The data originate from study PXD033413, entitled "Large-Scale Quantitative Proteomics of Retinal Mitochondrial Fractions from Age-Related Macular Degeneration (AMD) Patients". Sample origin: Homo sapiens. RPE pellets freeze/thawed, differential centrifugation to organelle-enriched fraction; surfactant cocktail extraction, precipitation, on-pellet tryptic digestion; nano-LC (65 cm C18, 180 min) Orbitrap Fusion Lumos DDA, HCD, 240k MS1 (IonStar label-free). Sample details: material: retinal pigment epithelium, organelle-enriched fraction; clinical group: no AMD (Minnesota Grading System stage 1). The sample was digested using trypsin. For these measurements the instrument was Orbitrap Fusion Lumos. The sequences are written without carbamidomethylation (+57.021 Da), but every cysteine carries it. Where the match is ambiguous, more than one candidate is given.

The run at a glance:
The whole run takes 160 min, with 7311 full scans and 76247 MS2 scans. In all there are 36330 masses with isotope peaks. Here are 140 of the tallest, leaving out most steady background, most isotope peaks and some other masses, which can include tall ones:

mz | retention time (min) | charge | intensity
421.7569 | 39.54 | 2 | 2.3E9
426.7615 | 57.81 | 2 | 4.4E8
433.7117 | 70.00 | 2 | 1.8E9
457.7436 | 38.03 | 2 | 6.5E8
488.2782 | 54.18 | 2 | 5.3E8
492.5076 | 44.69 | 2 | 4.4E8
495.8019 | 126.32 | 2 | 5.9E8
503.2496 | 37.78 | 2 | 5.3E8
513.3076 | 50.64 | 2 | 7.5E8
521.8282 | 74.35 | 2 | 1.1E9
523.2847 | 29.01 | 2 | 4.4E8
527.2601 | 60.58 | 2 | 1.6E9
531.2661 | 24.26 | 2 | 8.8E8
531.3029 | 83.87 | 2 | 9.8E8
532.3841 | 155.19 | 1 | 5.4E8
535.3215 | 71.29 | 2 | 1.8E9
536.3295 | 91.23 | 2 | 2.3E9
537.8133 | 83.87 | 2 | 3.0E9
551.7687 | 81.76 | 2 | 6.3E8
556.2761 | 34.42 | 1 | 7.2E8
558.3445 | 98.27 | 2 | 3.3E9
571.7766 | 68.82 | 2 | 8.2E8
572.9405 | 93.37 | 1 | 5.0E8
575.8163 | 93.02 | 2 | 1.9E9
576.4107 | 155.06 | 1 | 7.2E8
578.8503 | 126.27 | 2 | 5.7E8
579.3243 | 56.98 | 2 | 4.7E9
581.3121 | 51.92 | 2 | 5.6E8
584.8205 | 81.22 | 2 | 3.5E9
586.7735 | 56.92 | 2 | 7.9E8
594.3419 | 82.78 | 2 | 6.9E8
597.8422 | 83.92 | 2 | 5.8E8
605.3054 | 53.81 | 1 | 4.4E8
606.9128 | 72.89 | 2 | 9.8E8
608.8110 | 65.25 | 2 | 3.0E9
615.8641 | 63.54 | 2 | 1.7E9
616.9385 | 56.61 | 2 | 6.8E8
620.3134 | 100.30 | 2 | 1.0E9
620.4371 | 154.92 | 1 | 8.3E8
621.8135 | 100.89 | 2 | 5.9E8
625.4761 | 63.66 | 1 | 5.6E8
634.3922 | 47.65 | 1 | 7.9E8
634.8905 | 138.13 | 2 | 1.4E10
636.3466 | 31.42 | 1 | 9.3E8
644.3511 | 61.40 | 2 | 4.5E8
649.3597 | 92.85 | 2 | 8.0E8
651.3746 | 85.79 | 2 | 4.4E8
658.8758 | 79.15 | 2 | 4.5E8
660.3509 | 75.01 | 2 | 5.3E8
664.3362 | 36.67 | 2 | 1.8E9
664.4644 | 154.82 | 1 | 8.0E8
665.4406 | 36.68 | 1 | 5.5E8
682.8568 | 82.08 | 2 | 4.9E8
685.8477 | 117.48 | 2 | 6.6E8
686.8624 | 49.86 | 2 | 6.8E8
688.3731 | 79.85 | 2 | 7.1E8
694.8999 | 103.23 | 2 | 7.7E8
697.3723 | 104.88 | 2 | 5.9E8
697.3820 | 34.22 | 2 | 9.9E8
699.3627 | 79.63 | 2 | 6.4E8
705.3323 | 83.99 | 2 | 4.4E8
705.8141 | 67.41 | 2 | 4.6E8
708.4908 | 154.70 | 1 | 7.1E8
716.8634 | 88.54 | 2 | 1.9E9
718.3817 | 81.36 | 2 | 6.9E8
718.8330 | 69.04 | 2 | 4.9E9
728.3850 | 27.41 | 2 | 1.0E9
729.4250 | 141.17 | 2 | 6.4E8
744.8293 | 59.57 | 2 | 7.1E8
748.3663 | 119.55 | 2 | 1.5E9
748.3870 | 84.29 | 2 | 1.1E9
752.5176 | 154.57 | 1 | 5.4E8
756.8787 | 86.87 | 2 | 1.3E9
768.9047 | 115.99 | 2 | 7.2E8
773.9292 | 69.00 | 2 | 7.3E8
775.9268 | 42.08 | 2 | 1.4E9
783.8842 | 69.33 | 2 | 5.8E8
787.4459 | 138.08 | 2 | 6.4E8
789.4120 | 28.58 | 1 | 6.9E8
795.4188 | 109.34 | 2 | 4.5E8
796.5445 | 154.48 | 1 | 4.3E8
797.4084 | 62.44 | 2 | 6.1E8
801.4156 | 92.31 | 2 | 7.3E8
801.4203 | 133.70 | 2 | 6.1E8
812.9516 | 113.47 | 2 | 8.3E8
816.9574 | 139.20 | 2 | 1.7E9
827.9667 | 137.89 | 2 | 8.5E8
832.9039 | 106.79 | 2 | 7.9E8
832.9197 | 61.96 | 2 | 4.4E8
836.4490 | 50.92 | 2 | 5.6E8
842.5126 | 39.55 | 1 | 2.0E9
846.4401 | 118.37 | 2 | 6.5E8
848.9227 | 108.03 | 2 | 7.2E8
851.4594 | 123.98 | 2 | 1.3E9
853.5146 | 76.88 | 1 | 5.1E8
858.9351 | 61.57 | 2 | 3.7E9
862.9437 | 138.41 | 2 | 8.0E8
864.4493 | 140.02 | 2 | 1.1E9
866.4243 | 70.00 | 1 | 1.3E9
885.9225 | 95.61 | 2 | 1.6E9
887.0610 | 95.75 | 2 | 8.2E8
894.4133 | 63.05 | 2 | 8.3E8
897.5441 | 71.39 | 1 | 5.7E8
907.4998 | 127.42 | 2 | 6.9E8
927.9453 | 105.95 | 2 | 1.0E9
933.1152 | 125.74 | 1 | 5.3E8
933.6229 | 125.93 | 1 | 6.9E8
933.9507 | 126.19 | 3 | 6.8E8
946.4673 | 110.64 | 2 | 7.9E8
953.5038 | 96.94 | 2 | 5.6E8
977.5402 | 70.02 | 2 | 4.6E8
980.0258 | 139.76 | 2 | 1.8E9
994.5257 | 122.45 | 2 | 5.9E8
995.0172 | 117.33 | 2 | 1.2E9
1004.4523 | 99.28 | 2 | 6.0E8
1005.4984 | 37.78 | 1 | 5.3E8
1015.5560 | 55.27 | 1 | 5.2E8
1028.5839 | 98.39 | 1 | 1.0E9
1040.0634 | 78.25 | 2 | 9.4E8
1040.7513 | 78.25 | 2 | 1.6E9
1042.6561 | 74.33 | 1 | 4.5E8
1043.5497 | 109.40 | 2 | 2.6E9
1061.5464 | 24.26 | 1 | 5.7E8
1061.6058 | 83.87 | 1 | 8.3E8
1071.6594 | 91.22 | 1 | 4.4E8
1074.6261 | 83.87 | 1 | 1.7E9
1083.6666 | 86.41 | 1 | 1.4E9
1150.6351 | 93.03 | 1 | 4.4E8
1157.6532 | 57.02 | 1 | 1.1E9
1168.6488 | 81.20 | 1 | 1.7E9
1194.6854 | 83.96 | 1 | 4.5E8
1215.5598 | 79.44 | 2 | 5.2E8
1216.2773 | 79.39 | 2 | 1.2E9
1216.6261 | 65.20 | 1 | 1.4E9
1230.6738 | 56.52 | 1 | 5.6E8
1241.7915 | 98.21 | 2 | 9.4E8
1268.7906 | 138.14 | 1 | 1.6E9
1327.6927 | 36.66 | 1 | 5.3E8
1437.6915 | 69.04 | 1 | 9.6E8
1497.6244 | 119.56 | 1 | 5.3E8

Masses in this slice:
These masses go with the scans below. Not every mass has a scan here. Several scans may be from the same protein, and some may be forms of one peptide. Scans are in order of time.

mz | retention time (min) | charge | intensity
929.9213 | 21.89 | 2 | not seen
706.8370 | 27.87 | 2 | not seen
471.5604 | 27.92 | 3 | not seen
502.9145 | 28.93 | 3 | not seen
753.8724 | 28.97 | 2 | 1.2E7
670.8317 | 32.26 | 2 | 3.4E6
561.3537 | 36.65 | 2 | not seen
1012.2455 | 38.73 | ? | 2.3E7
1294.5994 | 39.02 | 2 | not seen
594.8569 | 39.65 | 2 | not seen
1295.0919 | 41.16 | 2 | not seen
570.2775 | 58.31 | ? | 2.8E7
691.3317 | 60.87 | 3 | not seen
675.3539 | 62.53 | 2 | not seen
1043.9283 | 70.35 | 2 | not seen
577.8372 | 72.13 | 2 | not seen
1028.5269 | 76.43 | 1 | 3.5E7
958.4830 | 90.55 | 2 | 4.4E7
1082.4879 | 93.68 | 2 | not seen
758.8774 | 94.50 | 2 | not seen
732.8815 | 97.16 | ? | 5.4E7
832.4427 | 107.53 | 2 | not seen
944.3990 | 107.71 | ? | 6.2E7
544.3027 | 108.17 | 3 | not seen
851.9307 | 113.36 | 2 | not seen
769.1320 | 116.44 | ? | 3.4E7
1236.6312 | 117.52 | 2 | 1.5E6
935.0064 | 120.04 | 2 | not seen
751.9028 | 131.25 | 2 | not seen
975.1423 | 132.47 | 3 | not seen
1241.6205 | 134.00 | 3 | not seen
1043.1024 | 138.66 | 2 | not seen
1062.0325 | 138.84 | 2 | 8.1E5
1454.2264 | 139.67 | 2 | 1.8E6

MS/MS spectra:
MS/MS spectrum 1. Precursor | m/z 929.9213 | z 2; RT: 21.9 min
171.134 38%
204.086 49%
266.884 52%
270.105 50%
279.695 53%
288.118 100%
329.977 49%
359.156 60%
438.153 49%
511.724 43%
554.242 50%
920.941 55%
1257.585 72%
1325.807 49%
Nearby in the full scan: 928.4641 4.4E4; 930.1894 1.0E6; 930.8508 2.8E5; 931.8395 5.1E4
Call: (ac)-SSAAENGEAAPGKQNEEK
Estimated probability: 60%
Identified fragments:
270.11 → b3-H2O
288.12 → b3
359.16 → b4
1257.59 → y12

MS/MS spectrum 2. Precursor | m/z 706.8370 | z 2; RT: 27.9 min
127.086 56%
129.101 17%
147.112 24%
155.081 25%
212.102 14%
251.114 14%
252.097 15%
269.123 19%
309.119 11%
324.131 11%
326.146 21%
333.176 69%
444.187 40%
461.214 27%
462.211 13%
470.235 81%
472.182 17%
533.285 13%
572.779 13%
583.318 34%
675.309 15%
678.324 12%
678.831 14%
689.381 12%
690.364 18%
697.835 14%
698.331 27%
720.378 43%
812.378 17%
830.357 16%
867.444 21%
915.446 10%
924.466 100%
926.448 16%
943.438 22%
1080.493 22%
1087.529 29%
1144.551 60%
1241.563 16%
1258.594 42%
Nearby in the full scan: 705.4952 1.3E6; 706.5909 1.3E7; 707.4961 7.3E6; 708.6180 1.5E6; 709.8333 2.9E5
Call: GPNGYGFHLHGEK
Estimated probability: 99%
Identified fragments:
127.09 → a2
129.10 → y1-H2O
147.11 → y1
155.08 → b2
212.10 → internal PN
251.11 → b3-H2O
252.10 → b3-NH3
269.12 → b3
309.12 → b4-NH3
324.13 → internal HGE
326.15 → b4
333.18 → y3
470.24 → y4
472.18 → b5-NH3
572.78 → y10^2+
583.32 → y5
678.32 → y12^2+
678.83 → y12^2+ M+1
697.84 → parent-H2O^2+
720.38 → y6
830.36 → b8
867.44 → y7
915.45 → a9
924.47 → y8
943.44 → b9
1080.49 → b10
1087.53 → y9
1144.55 → y10
1241.56 → y11-NH3
1258.59 → y11

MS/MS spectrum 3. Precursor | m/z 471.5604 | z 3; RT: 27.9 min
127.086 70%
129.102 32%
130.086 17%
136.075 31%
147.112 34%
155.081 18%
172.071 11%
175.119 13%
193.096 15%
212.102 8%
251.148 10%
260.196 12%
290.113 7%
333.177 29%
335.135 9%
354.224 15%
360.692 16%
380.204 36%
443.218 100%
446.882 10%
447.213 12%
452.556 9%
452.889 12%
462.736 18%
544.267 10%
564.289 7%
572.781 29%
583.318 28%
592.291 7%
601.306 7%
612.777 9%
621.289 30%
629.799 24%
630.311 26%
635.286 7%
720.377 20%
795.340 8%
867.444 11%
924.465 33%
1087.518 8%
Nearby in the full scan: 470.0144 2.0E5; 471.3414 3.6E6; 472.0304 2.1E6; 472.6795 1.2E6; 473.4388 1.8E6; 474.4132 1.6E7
Same neutral mass as scan 2, at another charge and at about the same time. The peaks in common include that scan's y1, y3, y5, y6, y7, y8, y9 and y10^2+.
Call: GPNGYGFHLHGEK
Estimated probability: 99%
Identified fragments:
127.09 → a2
129.10 → y1-H2O
130.09 → y1-NH3
136.08 → imm Y
147.11 → y1
155.08 → b2
172.07 → internal NG
212.10 → internal PN
251.15 → internal HL
333.18 → y3
335.14 → internal NGY
360.69 → y6^2+
452.56 → y12^3+
452.89 → y12^3+ M+1
462.74 → y8^2+
544.27 → y9^2+
572.78 → y10^2+
583.32 → y5
621.29 → y11-NH3^2+
629.80 → y11^2+
720.38 → y6
867.44 → y7
924.47 → y8
1087.52 → y9

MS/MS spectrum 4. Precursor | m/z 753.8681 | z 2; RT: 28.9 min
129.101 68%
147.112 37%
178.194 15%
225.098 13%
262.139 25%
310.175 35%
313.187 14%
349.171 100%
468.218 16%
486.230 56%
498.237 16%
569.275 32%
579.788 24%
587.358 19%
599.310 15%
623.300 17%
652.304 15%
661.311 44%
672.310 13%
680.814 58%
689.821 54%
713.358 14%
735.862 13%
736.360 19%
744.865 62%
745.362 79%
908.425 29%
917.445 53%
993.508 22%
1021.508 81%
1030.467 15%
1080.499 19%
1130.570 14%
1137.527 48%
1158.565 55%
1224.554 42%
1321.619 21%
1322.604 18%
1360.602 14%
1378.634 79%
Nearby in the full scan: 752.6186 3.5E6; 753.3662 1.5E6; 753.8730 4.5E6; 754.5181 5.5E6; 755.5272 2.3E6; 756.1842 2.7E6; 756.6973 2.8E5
Call: KGPSGYGFNLHSDK
Estimated probability: 99%
Identified fragments:
129.10 → y1-H2O
147.11 → y1
225.10 → internal HS
262.14 → y2
349.17 → y3
468.22 → y4-H2O
486.23 → y4
569.28 → y10^2+
579.79 → b11^2+
599.31 → y5
623.30 → b12^2+
652.30 → y12-H2O^2+
661.31 → y12^2+
672.31 → b13-NH3^2+
680.81 → b13^2+
689.82 → y13^2+
713.36 → y6
744.87 → parent-H2O^2+
745.36 → parent-NH3^2+
908.43 → b9
917.45 → y8
993.51 → a10
1021.51 → b10
1080.50 → y9
1130.57 → a11
1137.53 → y10
1158.57 → b11
1224.55 → y11
1321.62 → y12
1378.63 → y13

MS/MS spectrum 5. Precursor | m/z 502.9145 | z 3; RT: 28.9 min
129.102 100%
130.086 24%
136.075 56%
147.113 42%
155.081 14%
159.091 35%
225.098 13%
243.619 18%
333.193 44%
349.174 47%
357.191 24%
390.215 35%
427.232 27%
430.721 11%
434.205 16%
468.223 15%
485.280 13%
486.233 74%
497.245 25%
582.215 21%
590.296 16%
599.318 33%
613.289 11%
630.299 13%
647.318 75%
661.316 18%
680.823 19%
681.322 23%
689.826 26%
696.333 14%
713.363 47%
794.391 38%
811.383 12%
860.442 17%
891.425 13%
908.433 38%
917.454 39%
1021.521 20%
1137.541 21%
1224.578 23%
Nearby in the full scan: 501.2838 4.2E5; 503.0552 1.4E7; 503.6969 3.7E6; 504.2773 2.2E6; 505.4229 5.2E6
Same neutral mass as scan 4, at another charge and at about the same time. The peaks in common include that scan's y4, y5, y6, y8, y10, y11, y12^2+ and y13^2+.
Call: KGPSGYGFNLHSDK
Estimated probability: 99%
Identified fragments:
129.10 → y1-H2O
130.09 → y1-NH3
136.08 → imm Y
147.11 → y1
155.08 → internal GP
225.10 → internal HS
243.62 → y4^2+
349.17 → y3
427.23 → b5
430.72 → y7^2+
468.22 → y4-H2O
486.23 → y4
497.25 → parent-NH3^3+
590.30 → b6
599.32 → y5
630.30 → b7-NH3
647.32 → b7
661.32 → y12^2+
680.82 → b13^2+
681.32 → y13-NH3^2+
689.83 → y13^2+
696.33 → y6-NH3
713.36 → y6
794.39 → b8
908.43 → b9
917.45 → y8
1021.52 → b10
1137.54 → y10
1224.58 → y11

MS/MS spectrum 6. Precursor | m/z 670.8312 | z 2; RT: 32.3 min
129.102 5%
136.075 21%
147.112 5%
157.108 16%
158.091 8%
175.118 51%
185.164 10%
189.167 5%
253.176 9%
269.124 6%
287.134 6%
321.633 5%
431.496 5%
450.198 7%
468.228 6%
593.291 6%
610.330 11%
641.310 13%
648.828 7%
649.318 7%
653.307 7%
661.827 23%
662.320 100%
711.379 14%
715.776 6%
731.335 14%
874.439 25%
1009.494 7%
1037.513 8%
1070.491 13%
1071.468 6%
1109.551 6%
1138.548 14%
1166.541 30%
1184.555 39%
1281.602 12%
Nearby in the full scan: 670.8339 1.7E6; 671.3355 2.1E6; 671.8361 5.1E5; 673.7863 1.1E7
Call: RPNLETYYER
Estimated probability: 99%
Identified fragments:
136.08 → imm Y
157.11 → y1-H2O
158.09 → y1-NH3
175.12 → y1
287.13 → y2-NH3
450.20 → y3-NH3
610.33 → b5
661.83 → parent-H2O^2+
662.32 → parent-NH3^2+
711.38 → b6
731.34 → y5
874.44 → b7
1037.51 → b8
1138.55 → a9
1166.54 → b9
1184.56 → y9

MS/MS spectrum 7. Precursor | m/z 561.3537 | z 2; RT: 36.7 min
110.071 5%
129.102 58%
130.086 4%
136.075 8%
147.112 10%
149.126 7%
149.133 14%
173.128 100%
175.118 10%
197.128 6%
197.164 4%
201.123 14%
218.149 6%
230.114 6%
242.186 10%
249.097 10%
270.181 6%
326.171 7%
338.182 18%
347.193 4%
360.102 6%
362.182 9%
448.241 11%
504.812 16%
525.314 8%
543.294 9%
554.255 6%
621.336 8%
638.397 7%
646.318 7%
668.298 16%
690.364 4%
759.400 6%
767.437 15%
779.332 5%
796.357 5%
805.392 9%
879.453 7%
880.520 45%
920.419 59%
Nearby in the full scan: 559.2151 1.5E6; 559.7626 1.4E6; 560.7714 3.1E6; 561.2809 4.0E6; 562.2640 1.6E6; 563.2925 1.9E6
Call: IKLELHQLK
Estimated probability: 99%
Identified fragments:
110.07 → imm H
129.10 → y1-H2O
130.09 → y1-NH3
147.11 → y1
242.19 → b2
504.81 → y8^2+
525.31 → y4
638.40 → y5
767.44 → y6
880.52 → y7
Further peaks fit a co-eluting peptide: SIDDEITEAK, 2+, precursor 560.77. Ions: b2 201.12, y2 218.15, y3 347.19, y4 448.24, y6 690.36, y7 805.39, y8 920.42

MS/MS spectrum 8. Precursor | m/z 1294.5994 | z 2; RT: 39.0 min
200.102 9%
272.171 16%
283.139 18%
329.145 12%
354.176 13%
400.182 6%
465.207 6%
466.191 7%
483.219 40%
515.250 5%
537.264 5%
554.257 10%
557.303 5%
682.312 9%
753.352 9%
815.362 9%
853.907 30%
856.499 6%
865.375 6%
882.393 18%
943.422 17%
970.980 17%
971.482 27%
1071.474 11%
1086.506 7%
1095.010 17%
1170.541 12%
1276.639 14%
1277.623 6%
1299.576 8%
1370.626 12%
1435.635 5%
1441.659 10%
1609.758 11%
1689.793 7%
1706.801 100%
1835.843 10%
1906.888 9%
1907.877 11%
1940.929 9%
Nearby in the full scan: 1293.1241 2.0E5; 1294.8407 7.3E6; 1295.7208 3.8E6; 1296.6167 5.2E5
Call: AQEAPGQAEPPAAAEVQGAGNENEPR
Estimated probability: 99%
Identified fragments:
200.10 → b2
272.17 → y2
283.14 → internal PGQ
329.15 → b3
354.18 → internal APGQ
400.18 → b4
483.22 → internal PGQAE
515.25 → y4
537.26 → internal PPAAAE
554.26 → b6
682.31 → b7
753.35 → b8
815.36 → y7
853.91 → y17^2+
865.38 → b9-NH3
882.39 → b9
943.42 → y9
1071.47 → y10
1086.51 → y22-NH3^2+
1095.01 → y22^2+
1170.54 → y11
1299.58 → y12
1370.63 → y13
1441.66 → y14
1609.76 → y16
1689.79 → y17-NH3
1706.80 → y17
1835.84 → y18
1906.89 → y19
1907.88 → y19 M+1

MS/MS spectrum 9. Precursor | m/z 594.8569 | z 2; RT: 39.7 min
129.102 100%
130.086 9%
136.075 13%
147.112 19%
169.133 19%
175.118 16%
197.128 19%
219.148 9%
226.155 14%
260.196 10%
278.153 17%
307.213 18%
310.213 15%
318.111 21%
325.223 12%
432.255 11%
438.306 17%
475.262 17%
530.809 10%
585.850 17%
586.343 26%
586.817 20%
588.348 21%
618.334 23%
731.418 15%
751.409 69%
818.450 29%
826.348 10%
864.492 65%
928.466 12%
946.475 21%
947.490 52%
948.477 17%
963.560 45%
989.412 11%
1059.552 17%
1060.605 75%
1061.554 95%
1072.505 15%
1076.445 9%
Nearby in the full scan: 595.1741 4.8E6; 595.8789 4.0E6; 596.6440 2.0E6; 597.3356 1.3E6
Call: KPVIYLSAAAR
Estimated probability: 99%
Identified fragments:
136.08 → imm Y
169.13 → internal PV-CO
175.12 → y1
197.13 → internal PV
226.16 → b2
307.21 → b3-H2O
310.21 → internal PVI
325.22 → b3
438.31 → b4
475.26 → y5
530.81 → y10^2+
585.85 → parent-H2O^2+
586.34 → parent-NH3^2+
588.35 → y6
751.41 → y7
864.49 → y8
963.56 → y9
1060.61 → y10

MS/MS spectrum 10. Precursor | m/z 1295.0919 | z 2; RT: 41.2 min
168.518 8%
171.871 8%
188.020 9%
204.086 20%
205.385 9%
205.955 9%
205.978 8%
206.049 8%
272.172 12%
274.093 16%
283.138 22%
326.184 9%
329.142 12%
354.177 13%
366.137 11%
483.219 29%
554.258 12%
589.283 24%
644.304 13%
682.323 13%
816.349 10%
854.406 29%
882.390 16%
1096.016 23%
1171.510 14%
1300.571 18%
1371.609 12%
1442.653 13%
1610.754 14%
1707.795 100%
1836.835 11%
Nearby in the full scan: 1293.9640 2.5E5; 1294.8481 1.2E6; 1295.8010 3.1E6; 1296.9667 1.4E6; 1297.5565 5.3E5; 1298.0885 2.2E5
Compared with scan 8, this peptide measures about 0.98 Da heavier. Recurring here: that scan's b3, b6, b7, b9 and y2. Shifted by that mass: scan 8's y7 to 816.35, y12 to 1300.57, y13 to 1371.61, y14 to 1442.65, y16 to 1610.75.
Call: AQEAPGQAEPPAAAEVQGAGN(deam)ENEPR
Estimated probability: 80%
Alternative assignments: AQEAPGQAEPPAAAEVQGAGNEN(deam)EPR - 5%
Identified fragments, assuming the first:
272.17 → y2
283.14 → internal PGQ
329.14 → b3
354.18 → internal APGQ
483.22 → internal PGQAE
554.26 → b6
644.30 → y5
682.32 → b7
816.35 → y7
854.41 → y17^2+
882.39 → b9
1300.57 → y12
1371.61 → y13
1442.65 → y14
1610.75 → y16
1707.80 → y17
1836.84 → y18

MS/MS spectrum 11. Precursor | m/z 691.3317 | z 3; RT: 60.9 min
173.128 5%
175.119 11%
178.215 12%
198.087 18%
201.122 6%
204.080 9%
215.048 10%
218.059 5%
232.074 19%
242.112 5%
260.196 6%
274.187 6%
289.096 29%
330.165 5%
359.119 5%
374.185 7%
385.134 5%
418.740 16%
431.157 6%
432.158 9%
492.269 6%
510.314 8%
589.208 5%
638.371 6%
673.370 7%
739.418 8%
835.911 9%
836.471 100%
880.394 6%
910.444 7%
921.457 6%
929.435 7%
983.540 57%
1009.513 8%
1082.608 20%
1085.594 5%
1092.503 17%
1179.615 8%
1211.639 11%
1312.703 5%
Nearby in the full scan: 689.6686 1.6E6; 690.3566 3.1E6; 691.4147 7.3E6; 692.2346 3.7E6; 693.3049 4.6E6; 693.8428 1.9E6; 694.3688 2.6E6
Call: ACGLGEGDTEVFPTQHVVR
Estimated probability: 99%
Identified fragments:
175.12 → y1
204.08 → a2
218.06 → internal CG
232.07 → b2
274.19 → y2
289.10 → b3
330.17 → internal TEV
359.12 → internal GEGD
418.74 → y7^2+
492.27 → y8^2+
510.31 → y4
638.37 → y5
739.42 → y6
835.91 → y15^2+
836.47 → y7
983.54 → y8
1082.61 → y9
1312.70 → y11

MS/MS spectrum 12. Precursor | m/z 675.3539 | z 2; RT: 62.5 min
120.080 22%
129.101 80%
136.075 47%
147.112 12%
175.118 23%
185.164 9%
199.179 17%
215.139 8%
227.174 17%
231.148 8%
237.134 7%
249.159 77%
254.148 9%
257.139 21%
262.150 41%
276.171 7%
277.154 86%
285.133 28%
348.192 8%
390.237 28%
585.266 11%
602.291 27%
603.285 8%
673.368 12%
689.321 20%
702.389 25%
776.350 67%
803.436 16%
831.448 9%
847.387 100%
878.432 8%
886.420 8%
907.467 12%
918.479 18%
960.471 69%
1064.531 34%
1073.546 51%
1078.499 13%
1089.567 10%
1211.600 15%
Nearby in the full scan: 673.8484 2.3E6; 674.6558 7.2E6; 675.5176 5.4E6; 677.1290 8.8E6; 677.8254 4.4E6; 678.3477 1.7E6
Call: YLLLASSPQDSR
Estimated probability: 99%
Identified fragments:
136.08 → imm Y
175.12 → y1
199.18 → internal LL-CO
227.17 → internal LL
249.16 → a2
262.15 → y2
277.15 → b2
390.24 → b3
585.27 → y5-NH3
602.29 → y5
689.32 → y6
776.35 → y7
847.39 → y8
960.47 → y9
1073.55 → y10

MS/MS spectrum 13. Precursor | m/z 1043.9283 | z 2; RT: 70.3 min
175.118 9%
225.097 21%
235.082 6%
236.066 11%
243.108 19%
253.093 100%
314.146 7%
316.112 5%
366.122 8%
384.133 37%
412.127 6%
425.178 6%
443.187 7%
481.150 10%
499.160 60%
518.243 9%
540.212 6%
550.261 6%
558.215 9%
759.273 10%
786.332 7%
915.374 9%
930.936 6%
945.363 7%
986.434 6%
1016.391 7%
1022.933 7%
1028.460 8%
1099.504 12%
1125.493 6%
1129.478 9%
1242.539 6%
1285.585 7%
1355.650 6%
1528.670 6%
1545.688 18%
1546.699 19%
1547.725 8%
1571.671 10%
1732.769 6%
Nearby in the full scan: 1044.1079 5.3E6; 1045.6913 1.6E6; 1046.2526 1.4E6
Call: DHMDPYWALENR(cit)DEAHS
Estimated probability: 95%
Identified fragments:
225.10 → a2
235.08 → b2-H2O
243.11 → y2
253.09 → b2
314.15 → y3
316.11 → internal DEA
366.12 → b3-H2O
384.13 → b3
425.18 → y4-H2O
443.19 → y4
481.15 → b4-H2O
499.16 → b4
518.24 → internal PYWA
558.22 → y5
759.27 → b6
945.36 → b7
1016.39 → b8
1129.48 → b9
1571.67 → y13-NH3

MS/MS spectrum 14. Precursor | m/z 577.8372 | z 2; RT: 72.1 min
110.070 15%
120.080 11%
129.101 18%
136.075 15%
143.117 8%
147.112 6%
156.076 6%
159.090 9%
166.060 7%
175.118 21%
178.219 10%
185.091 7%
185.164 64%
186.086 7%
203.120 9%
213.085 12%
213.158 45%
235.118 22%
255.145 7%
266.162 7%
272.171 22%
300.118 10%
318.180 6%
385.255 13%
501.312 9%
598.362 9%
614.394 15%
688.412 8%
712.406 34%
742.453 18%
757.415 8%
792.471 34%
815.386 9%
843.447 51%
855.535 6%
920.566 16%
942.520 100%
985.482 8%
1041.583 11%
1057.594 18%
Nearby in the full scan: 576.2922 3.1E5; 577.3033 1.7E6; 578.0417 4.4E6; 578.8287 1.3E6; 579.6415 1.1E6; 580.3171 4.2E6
Call: IVVMNNVLPR
Estimated probability: 99%
Identified fragments:
175.12 → y1
185.16 → a2
213.16 → b2
255.15 → y2-NH3
272.17 → y2
385.26 → y3
598.36 → y5
712.41 → y6
843.45 → y7
942.52 → y8
1041.58 → y9

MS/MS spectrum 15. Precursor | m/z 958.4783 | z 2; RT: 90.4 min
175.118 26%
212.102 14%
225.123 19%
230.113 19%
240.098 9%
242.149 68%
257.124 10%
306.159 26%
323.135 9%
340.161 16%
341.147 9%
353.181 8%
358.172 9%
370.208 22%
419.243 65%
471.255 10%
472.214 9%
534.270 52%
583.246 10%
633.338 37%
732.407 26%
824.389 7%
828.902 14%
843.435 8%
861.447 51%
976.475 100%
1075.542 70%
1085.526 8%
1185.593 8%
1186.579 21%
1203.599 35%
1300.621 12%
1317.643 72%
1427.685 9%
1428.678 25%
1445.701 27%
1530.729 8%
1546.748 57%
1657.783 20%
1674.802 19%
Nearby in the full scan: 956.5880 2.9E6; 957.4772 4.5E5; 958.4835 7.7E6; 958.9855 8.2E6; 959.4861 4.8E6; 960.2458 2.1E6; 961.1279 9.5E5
Call: LQQTQNQVDEVVDIMR
Estimated probability: 99%
Identified fragments:
175.12 → y1
212.10 → internal QT-H2O
225.12 → b2-NH3
230.11 → internal QT
242.15 → b2
257.12 → internal QQ
306.16 → y2
340.16 → internal QQT-H2O
353.18 → b3-NH3
358.17 → internal QQT
370.21 → b3
419.24 → y3
471.26 → b4
472.21 → internal QTQN
534.27 → y4
633.34 → y5
732.41 → y6
824.39 → b7-NH3
828.90 → y14-H2O^2+
843.44 → y7-H2O
861.45 → y7
976.48 → y8
1075.54 → y9
1185.59 → y10-H2O
1186.58 → y10-NH3
1203.60 → y10
1300.62 → y11-NH3
1317.64 → y11
1427.69 → y12-H2O
1428.68 → y12-NH3
1445.70 → y12
1546.75 → y13
1657.78 → y14-NH3
1674.80 → y14

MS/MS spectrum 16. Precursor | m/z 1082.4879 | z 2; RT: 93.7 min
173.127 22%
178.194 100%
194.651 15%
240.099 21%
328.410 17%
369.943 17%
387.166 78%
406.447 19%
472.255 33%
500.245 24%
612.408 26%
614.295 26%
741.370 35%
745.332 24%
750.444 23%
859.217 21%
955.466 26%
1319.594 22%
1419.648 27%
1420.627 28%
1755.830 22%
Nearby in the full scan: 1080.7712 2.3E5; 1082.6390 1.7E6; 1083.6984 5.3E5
Call: (pyro)-QQFLNMTTFDHQNSENVK
Estimated probability: 90%
Identified fragments:
240.10 → b2
387.17 → b3
472.26 → a4
500.25 → b4
614.30 → b5
745.33 → b6
955.47 → y8
1419.65 → y12

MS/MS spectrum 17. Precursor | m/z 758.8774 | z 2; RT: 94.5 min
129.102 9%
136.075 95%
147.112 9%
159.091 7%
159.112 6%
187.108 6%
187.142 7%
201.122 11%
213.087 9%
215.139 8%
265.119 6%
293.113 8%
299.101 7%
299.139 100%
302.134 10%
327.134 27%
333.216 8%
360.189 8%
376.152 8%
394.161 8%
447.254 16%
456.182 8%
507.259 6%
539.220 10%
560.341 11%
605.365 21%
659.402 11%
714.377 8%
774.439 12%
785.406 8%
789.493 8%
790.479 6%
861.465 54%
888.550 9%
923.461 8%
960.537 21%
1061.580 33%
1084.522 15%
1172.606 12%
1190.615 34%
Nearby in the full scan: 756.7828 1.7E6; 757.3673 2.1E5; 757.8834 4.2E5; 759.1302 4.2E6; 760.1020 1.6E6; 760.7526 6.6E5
Call: YYETVSDVLNSVK
Estimated probability: 99%
Identified fragments:
129.10 → y1-H2O
136.08 → imm Y
147.11 → y1
159.11 → internal VS-CO
187.11 → internal VS
201.12 → internal TV
265.12 → internal YE-CO
293.11 → internal YE
299.14 → a2
302.13 → internal VSD
327.13 → b2
333.22 → y3
376.15 → internal YET-H2O
394.16 → internal YET
447.25 → y4
456.18 → b3
539.22 → b4-H2O
560.34 → y5
659.40 → y6
774.44 → y7
861.47 → y8
960.54 → y9
1061.58 → y10
1172.61 → y11-H2O
1190.62 → y11

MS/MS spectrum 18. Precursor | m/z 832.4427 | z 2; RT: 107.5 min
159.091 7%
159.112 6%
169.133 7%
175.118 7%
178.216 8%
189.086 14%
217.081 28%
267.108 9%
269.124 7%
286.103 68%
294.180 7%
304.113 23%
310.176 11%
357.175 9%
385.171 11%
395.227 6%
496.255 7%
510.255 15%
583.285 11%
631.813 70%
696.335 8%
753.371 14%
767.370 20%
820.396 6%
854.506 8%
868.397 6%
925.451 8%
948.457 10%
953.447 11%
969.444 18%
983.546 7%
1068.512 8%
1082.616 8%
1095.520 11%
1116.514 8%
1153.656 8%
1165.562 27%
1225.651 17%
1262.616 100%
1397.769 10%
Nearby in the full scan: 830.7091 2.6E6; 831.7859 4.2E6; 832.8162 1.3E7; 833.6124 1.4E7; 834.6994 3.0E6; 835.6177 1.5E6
Call: HEMLAVEPINELLR
Estimated probability: 90%
Identified fragments:
175.12 → y1
267.11 → b2
854.51 → y7
983.55 → y8
1082.62 → y9
1153.66 → y10
1397.77 → y12
Further peaks fit a co-eluting peptide: SESVPPVTDWAWYK, 2+, precursor 832.90. Ions: b2 217.08, b3 304.11, y2 310.18, y3 496.26, y5 753.37, y6 868.40, y7 969.44, y8 1068.51, y9 1165.56, y10 1262.62

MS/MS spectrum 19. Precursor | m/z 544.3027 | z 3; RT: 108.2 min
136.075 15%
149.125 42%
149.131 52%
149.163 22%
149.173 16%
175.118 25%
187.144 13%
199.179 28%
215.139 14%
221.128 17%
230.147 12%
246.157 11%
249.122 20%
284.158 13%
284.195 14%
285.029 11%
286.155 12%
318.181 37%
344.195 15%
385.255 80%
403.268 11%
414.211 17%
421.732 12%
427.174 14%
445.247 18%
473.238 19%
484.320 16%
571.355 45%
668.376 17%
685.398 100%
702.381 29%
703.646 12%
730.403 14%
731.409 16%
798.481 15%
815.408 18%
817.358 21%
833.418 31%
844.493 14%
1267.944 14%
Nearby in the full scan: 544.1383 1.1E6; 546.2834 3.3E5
Call: KTPFIDMINSVPLR
Estimated probability: 99%
Identified fragments:
175.12 → y1
230.15 → b2
284.16 → internal SVP
385.26 → y3
473.24 → internal PFID
484.32 → y4
571.36 → y5
668.38 → y6-NH3
685.40 → y6
702.38 → b6
798.48 → y7
815.41 → b7-H2O
833.42 → b7

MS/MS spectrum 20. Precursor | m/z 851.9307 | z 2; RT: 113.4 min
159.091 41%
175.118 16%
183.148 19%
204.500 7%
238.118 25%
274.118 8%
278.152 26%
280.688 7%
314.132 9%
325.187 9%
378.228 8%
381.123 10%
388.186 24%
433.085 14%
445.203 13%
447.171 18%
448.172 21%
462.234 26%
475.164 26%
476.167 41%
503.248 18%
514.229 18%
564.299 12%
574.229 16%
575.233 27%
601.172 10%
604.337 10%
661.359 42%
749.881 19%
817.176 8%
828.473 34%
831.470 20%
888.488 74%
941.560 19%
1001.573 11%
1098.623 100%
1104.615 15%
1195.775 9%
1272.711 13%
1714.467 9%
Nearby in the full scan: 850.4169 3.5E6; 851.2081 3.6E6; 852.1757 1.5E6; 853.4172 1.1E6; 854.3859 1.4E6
Call: (pyro)-QIYGCPLGGIGGGTITR
Estimated probability: 99%
Identified fragments:
175.12 → y1
325.19 → internal PLGG
381.12 → internal YGC
388.19 → b3
445.20 → b4
604.34 → y6
661.36 → y7
831.47 → y9
888.49 → y10
1001.57 → y11
1098.62 → y12

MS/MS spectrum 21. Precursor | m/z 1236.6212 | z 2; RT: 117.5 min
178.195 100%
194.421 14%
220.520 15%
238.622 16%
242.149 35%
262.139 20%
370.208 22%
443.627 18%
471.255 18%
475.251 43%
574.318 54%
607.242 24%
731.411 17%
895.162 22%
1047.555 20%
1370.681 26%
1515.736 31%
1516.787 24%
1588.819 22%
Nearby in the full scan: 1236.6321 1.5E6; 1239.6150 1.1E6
Call: LQQTQNQVDEVVDIMRVN(deam)VDK
Estimated probability: 40%
Alternative assignments: LQQTQN(deam)QVDEVVDIMRVNVDK - 20%; LQQTQNQ(deam)VDEVVDIMRVNVDK - 5%
Identified fragments, assuming the first:
242.15 → b2
262.14 → y2
370.21 → b3
471.26 → b4
1515.74 → y13-NH3

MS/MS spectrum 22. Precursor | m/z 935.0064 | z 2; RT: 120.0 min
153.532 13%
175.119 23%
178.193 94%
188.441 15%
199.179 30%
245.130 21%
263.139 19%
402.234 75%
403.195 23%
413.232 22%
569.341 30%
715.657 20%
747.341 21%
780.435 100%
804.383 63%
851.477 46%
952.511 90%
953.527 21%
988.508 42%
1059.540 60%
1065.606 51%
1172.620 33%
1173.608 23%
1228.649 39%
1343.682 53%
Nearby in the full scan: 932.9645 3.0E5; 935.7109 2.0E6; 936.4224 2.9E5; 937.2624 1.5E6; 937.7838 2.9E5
Call: LLEGLDYLTAPNPPSIR
Estimated probability: 99%
Identified fragments:
175.12 → y1
199.18 → a2
413.23 → b4
569.34 → y5
780.44 → y7
851.48 → y8
952.51 → y9
1065.61 → y10
1228.65 → y11
1343.68 → y12

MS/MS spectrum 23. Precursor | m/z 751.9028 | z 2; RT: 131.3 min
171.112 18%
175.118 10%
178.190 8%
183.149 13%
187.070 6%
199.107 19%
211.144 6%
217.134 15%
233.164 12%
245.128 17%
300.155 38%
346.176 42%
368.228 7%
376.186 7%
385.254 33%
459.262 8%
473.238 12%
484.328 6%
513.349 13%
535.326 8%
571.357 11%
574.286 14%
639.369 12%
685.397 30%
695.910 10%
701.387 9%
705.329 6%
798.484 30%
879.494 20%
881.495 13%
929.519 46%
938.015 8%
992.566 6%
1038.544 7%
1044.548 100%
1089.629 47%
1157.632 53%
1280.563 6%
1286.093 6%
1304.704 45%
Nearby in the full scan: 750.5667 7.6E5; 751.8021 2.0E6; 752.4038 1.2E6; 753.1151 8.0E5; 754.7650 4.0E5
Relative to scan 19, this peptide measures about 128.10 Da lighter. Recurring here: that scan's y1, y3, y4, y5, y6 and y7. Moved by the same mass: that scan's b6 to 574.29 (b5 here), b7 to 705.33 (b6 here).
Call: TPFIDMINSVPLR
Estimated probability: 99%
Identified fragments:
171.11 → a2
175.12 → y1
183.15 → internal PL-CO
199.11 → b2
211.14 → internal PL
217.13 → internal PF-CO
245.13 → internal PF
346.18 → b3
368.23 → y3-NH3
376.19 → internal FID
385.25 → y3
459.26 → b4
473.24 → internal PFID
484.33 → y4
571.36 → y5
574.29 → b5
685.40 → y6
701.39 → y12^2+
705.33 → b6
798.48 → y7
929.52 → y8
1044.55 → y9
1157.63 → y10
1304.70 → y11
Further peaks fit a co-eluting peptide: ADLLPISASVQFIK, 2+, precursor 751.43. Ions: b2 187.07, b3 300.16, y4 535.33, y8 879.49, y10 1089.63

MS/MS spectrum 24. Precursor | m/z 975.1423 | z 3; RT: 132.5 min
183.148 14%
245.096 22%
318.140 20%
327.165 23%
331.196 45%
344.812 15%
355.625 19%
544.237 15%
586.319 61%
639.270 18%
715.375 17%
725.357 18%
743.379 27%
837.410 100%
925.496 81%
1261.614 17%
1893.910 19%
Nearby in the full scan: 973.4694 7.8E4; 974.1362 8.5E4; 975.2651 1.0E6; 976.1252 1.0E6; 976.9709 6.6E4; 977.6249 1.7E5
Call: PGYYSAPQTPLSPTPM(ox)FFPLEPSAPSK
Estimated probability: 50%
Identified fragments:
245.10 → internal PM(ox)
318.14 → b3
327.17 → internal PQT
331.20 → y3
586.32 → y6
639.27 → b6
715.38 → y7
925.50 → y9

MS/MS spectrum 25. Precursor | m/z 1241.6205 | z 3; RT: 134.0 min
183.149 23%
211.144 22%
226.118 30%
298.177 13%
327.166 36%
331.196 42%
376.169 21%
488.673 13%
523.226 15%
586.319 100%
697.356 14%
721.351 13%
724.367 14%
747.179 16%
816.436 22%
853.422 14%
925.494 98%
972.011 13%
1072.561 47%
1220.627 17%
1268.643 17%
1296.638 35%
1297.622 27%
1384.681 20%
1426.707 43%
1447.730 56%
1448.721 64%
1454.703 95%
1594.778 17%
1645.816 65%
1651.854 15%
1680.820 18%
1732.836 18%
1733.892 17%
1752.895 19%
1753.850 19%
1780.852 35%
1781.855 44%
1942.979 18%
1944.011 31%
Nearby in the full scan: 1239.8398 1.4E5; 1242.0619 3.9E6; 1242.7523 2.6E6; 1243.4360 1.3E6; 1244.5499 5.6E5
Call: SAPLYQRPGYYSAPQTPLSPTPMFFPLEPSAPSK
Estimated probability: 90%
Identified fragments:
183.15 → internal PL-CO
211.14 → internal PL
226.12 → internal PQ
298.18 → internal PLS
327.17 → internal PQT
331.20 → y3
376.17 → internal PMF
586.32 → y6
697.36 → y7-H2O
724.37 → y13^2+
816.44 → b7
925.49 → y9
972.01 → y18^2+
1072.56 → y10
1268.64 → a11
1296.64 → b11
1426.71 → a13
1447.73 → y13
1448.72 → y13 M+1
1454.70 → b13
1645.82 → y15
1732.84 → y16
1780.85 → b16
1781.86 → b16 M+1
1942.98 → y18

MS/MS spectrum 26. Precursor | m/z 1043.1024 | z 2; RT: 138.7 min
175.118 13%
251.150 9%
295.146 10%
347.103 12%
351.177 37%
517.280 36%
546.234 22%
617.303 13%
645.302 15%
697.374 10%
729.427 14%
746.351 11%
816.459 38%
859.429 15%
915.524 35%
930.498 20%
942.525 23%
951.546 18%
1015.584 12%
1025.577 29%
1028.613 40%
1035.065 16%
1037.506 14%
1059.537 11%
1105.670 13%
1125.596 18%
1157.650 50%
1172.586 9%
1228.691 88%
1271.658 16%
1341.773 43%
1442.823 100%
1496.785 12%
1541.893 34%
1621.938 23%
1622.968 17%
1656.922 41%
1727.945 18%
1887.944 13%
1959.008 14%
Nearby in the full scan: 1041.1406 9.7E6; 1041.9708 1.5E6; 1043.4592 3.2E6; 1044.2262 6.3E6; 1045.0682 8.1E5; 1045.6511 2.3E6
Call: VNHIGPFLLTHLLLPCLK
Estimated probability: 60%
Identified fragments:
351.18 → b3
517.28 → y4
1621.94 → y14
Further peaks fit a co-eluting peptide: KACADVTLAELVSGLEVVGR, 2+, precursor 1044.06. Ions: y1 175.12, b5 546.23, b6 645.30, y7 729.43, b7 746.35, y8 816.46, b8 859.43, y9 915.52, y10 1028.61, y11 1157.65, y12 1228.69, b12 1271.66, y13 1341.77, y14 1442.82, y15 1541.89, y16 1656.92, y17 1727.95

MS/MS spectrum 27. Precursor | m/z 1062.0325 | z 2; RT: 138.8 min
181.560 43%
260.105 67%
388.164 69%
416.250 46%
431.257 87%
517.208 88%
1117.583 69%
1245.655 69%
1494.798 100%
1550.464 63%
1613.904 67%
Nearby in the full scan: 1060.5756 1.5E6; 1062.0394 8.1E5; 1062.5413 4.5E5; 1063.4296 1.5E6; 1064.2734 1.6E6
Call: MQQEITFQQVMSQIANVK
Estimated probability: 90%
Identified fragments:
260.11 → b2
388.16 → b3
431.26 → y4
517.21 → b4
1117.58 → y10
1245.66 → y11

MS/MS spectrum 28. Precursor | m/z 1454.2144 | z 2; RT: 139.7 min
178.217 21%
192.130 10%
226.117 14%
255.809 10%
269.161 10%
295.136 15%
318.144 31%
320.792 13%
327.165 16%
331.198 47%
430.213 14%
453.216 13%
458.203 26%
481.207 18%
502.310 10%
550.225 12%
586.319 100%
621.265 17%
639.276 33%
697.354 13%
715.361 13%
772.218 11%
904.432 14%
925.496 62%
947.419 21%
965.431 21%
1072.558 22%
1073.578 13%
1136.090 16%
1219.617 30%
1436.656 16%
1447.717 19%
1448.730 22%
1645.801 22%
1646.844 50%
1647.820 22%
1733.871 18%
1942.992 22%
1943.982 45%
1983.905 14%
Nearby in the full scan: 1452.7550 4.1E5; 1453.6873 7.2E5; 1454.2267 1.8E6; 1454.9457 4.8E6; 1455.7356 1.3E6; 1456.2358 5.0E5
Relative to scan 25, this peptide measures about 815.43 Da lighter. Recurring here: scan 25's y3, y6, y9, y10, y13, y15 and y18. Moved by the same mass: scan 25's b11 to 481.21 (b4 here), b13 to 639.28 (b6 here), b16 to 965.43 (b9 here).
Call: PGYYSAPQTPLSPTPMFFPLEPSAPSK
Estimated probability: 90%
Identified fragments:
226.12 → internal PQ
318.14 → b3
327.17 → internal PQT
331.20 → y3
481.21 → b4
550.23 → b5-H2O
586.32 → y6
621.27 → b6-H2O
639.28 → b6
697.35 → y7-H2O
715.36 → y7
925.50 → y9
947.42 → b9-H2O
965.43 → b9
1072.56 → y10
1219.62 → y11
1447.72 → y13
1448.73 → y13 M+1
1645.80 → y15
1942.99 → y18
1943.98 → y18 M+1

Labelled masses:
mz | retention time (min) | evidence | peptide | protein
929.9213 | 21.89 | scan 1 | (ac)-SSAAENGEAAPGKQNEEK (uncertain) | PIP5K1B, if the peptide is right
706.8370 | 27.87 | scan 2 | GPNGYGFHLHGEK | NHERF1
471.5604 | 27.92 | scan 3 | GPNGYGFHLHGEK | NHERF1
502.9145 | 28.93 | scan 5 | KGPSGYGFNLHSDK | NHERF1
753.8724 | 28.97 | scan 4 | KGPSGYGFNLHSDK | NHERF1
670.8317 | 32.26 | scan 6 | RPNLETYYER | GDAP1
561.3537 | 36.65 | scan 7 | IKLELHQLK | MCUR1
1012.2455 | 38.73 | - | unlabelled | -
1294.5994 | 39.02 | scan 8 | AQEAPGQAEPPAAAEVQGAGNENEPR | NHERF1
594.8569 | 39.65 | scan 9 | KPVIYLSAAAR | PDXDC1 (or a close relative)
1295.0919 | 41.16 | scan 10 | AQEAPGQAEPPAAAEVQGAGN(deam)ENEPR (site uncertain) | NHERF1
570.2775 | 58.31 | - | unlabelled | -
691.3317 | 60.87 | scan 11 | ACGLGEGDTEVFPTQHVVR | GBA2
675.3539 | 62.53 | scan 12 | YLLLASSPQDSR | TBC1D17
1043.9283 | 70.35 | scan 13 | DHMDPYWALENR(cit)DEAHS | BEST1
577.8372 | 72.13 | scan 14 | IVVMNNVLPR | PIP5K1B
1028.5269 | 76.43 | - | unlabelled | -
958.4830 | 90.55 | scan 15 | LQQTQNQVDEVVDIMR | VAMP3
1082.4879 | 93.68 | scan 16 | (pyro)-QQFLNMTTFDHQNSENVK | SSX2IP
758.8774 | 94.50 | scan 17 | YYETVSDVLNSVK | COG2
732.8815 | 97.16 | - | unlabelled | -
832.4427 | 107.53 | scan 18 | HEMLAVEPINELLR | TRPV4
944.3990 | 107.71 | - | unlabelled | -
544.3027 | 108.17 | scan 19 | KTPFIDMINSVPLR | GBA2
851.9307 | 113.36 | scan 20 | (pyro)-QIYGCPLGGIGGGTITR | GBA2
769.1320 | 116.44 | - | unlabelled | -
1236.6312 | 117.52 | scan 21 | LQQTQNQVDEVVDIMRVN(deam)VDK (only a guess) | VAMP3, if the peptide is right
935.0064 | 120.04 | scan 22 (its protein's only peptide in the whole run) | LLEGLDYLTAPNPPSIR | MID2 (rests on one peptide)
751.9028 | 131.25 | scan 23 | TPFIDMINSVPLR | GBA2
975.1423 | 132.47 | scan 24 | PGYYSAPQTPLSPTPM(ox)FFPLEPSAPSK (uncertain) | BEST1, if the peptide is right
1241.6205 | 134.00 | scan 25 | SAPLYQRPGYYSAPQTPLSPTPMFFPLEPSAPSK | BEST1
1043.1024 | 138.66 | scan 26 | VNHIGPFLLTHLLLPCLK (uncertain) | DHRS13, if the peptide is right
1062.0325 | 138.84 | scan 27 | MQQEITFQQVMSQIANVK | MCUR1
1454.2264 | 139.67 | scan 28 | PGYYSAPQTPLSPTPMFFPLEPSAPSK | BEST1

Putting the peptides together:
- Scans 2, 3, 4, 5, 8 and 10: 3 peptides of Na(+)/H(+) exchange regulatory cofactor NHE-RF1 (NHERF1, O14745). These scans cover residues 20-32, 113-138 and 159-172 of its 358 residues.
- Scans 7 and 27: 2 peptides of Mitochondrial calcium uniporter regulator 1 (MCUR1, Q96AQ8). These scans cover residues 211-228 and 249-257 of its 359 residues.
- Scans 11, 19, 20 and 23: 4 peptides of Non-lysosomal glucosylceramidase (GBA2, Q9HCG7). These scans cover residues 134-164 and 762-780 of its 927 residues.
- Scans 13, 25 and 28: 3 peptides of Bestrophin-1 (BEST1, O76090). These scans cover residues 455-488 and 569-585 of its 585 residues. Scan 24 may belong here too.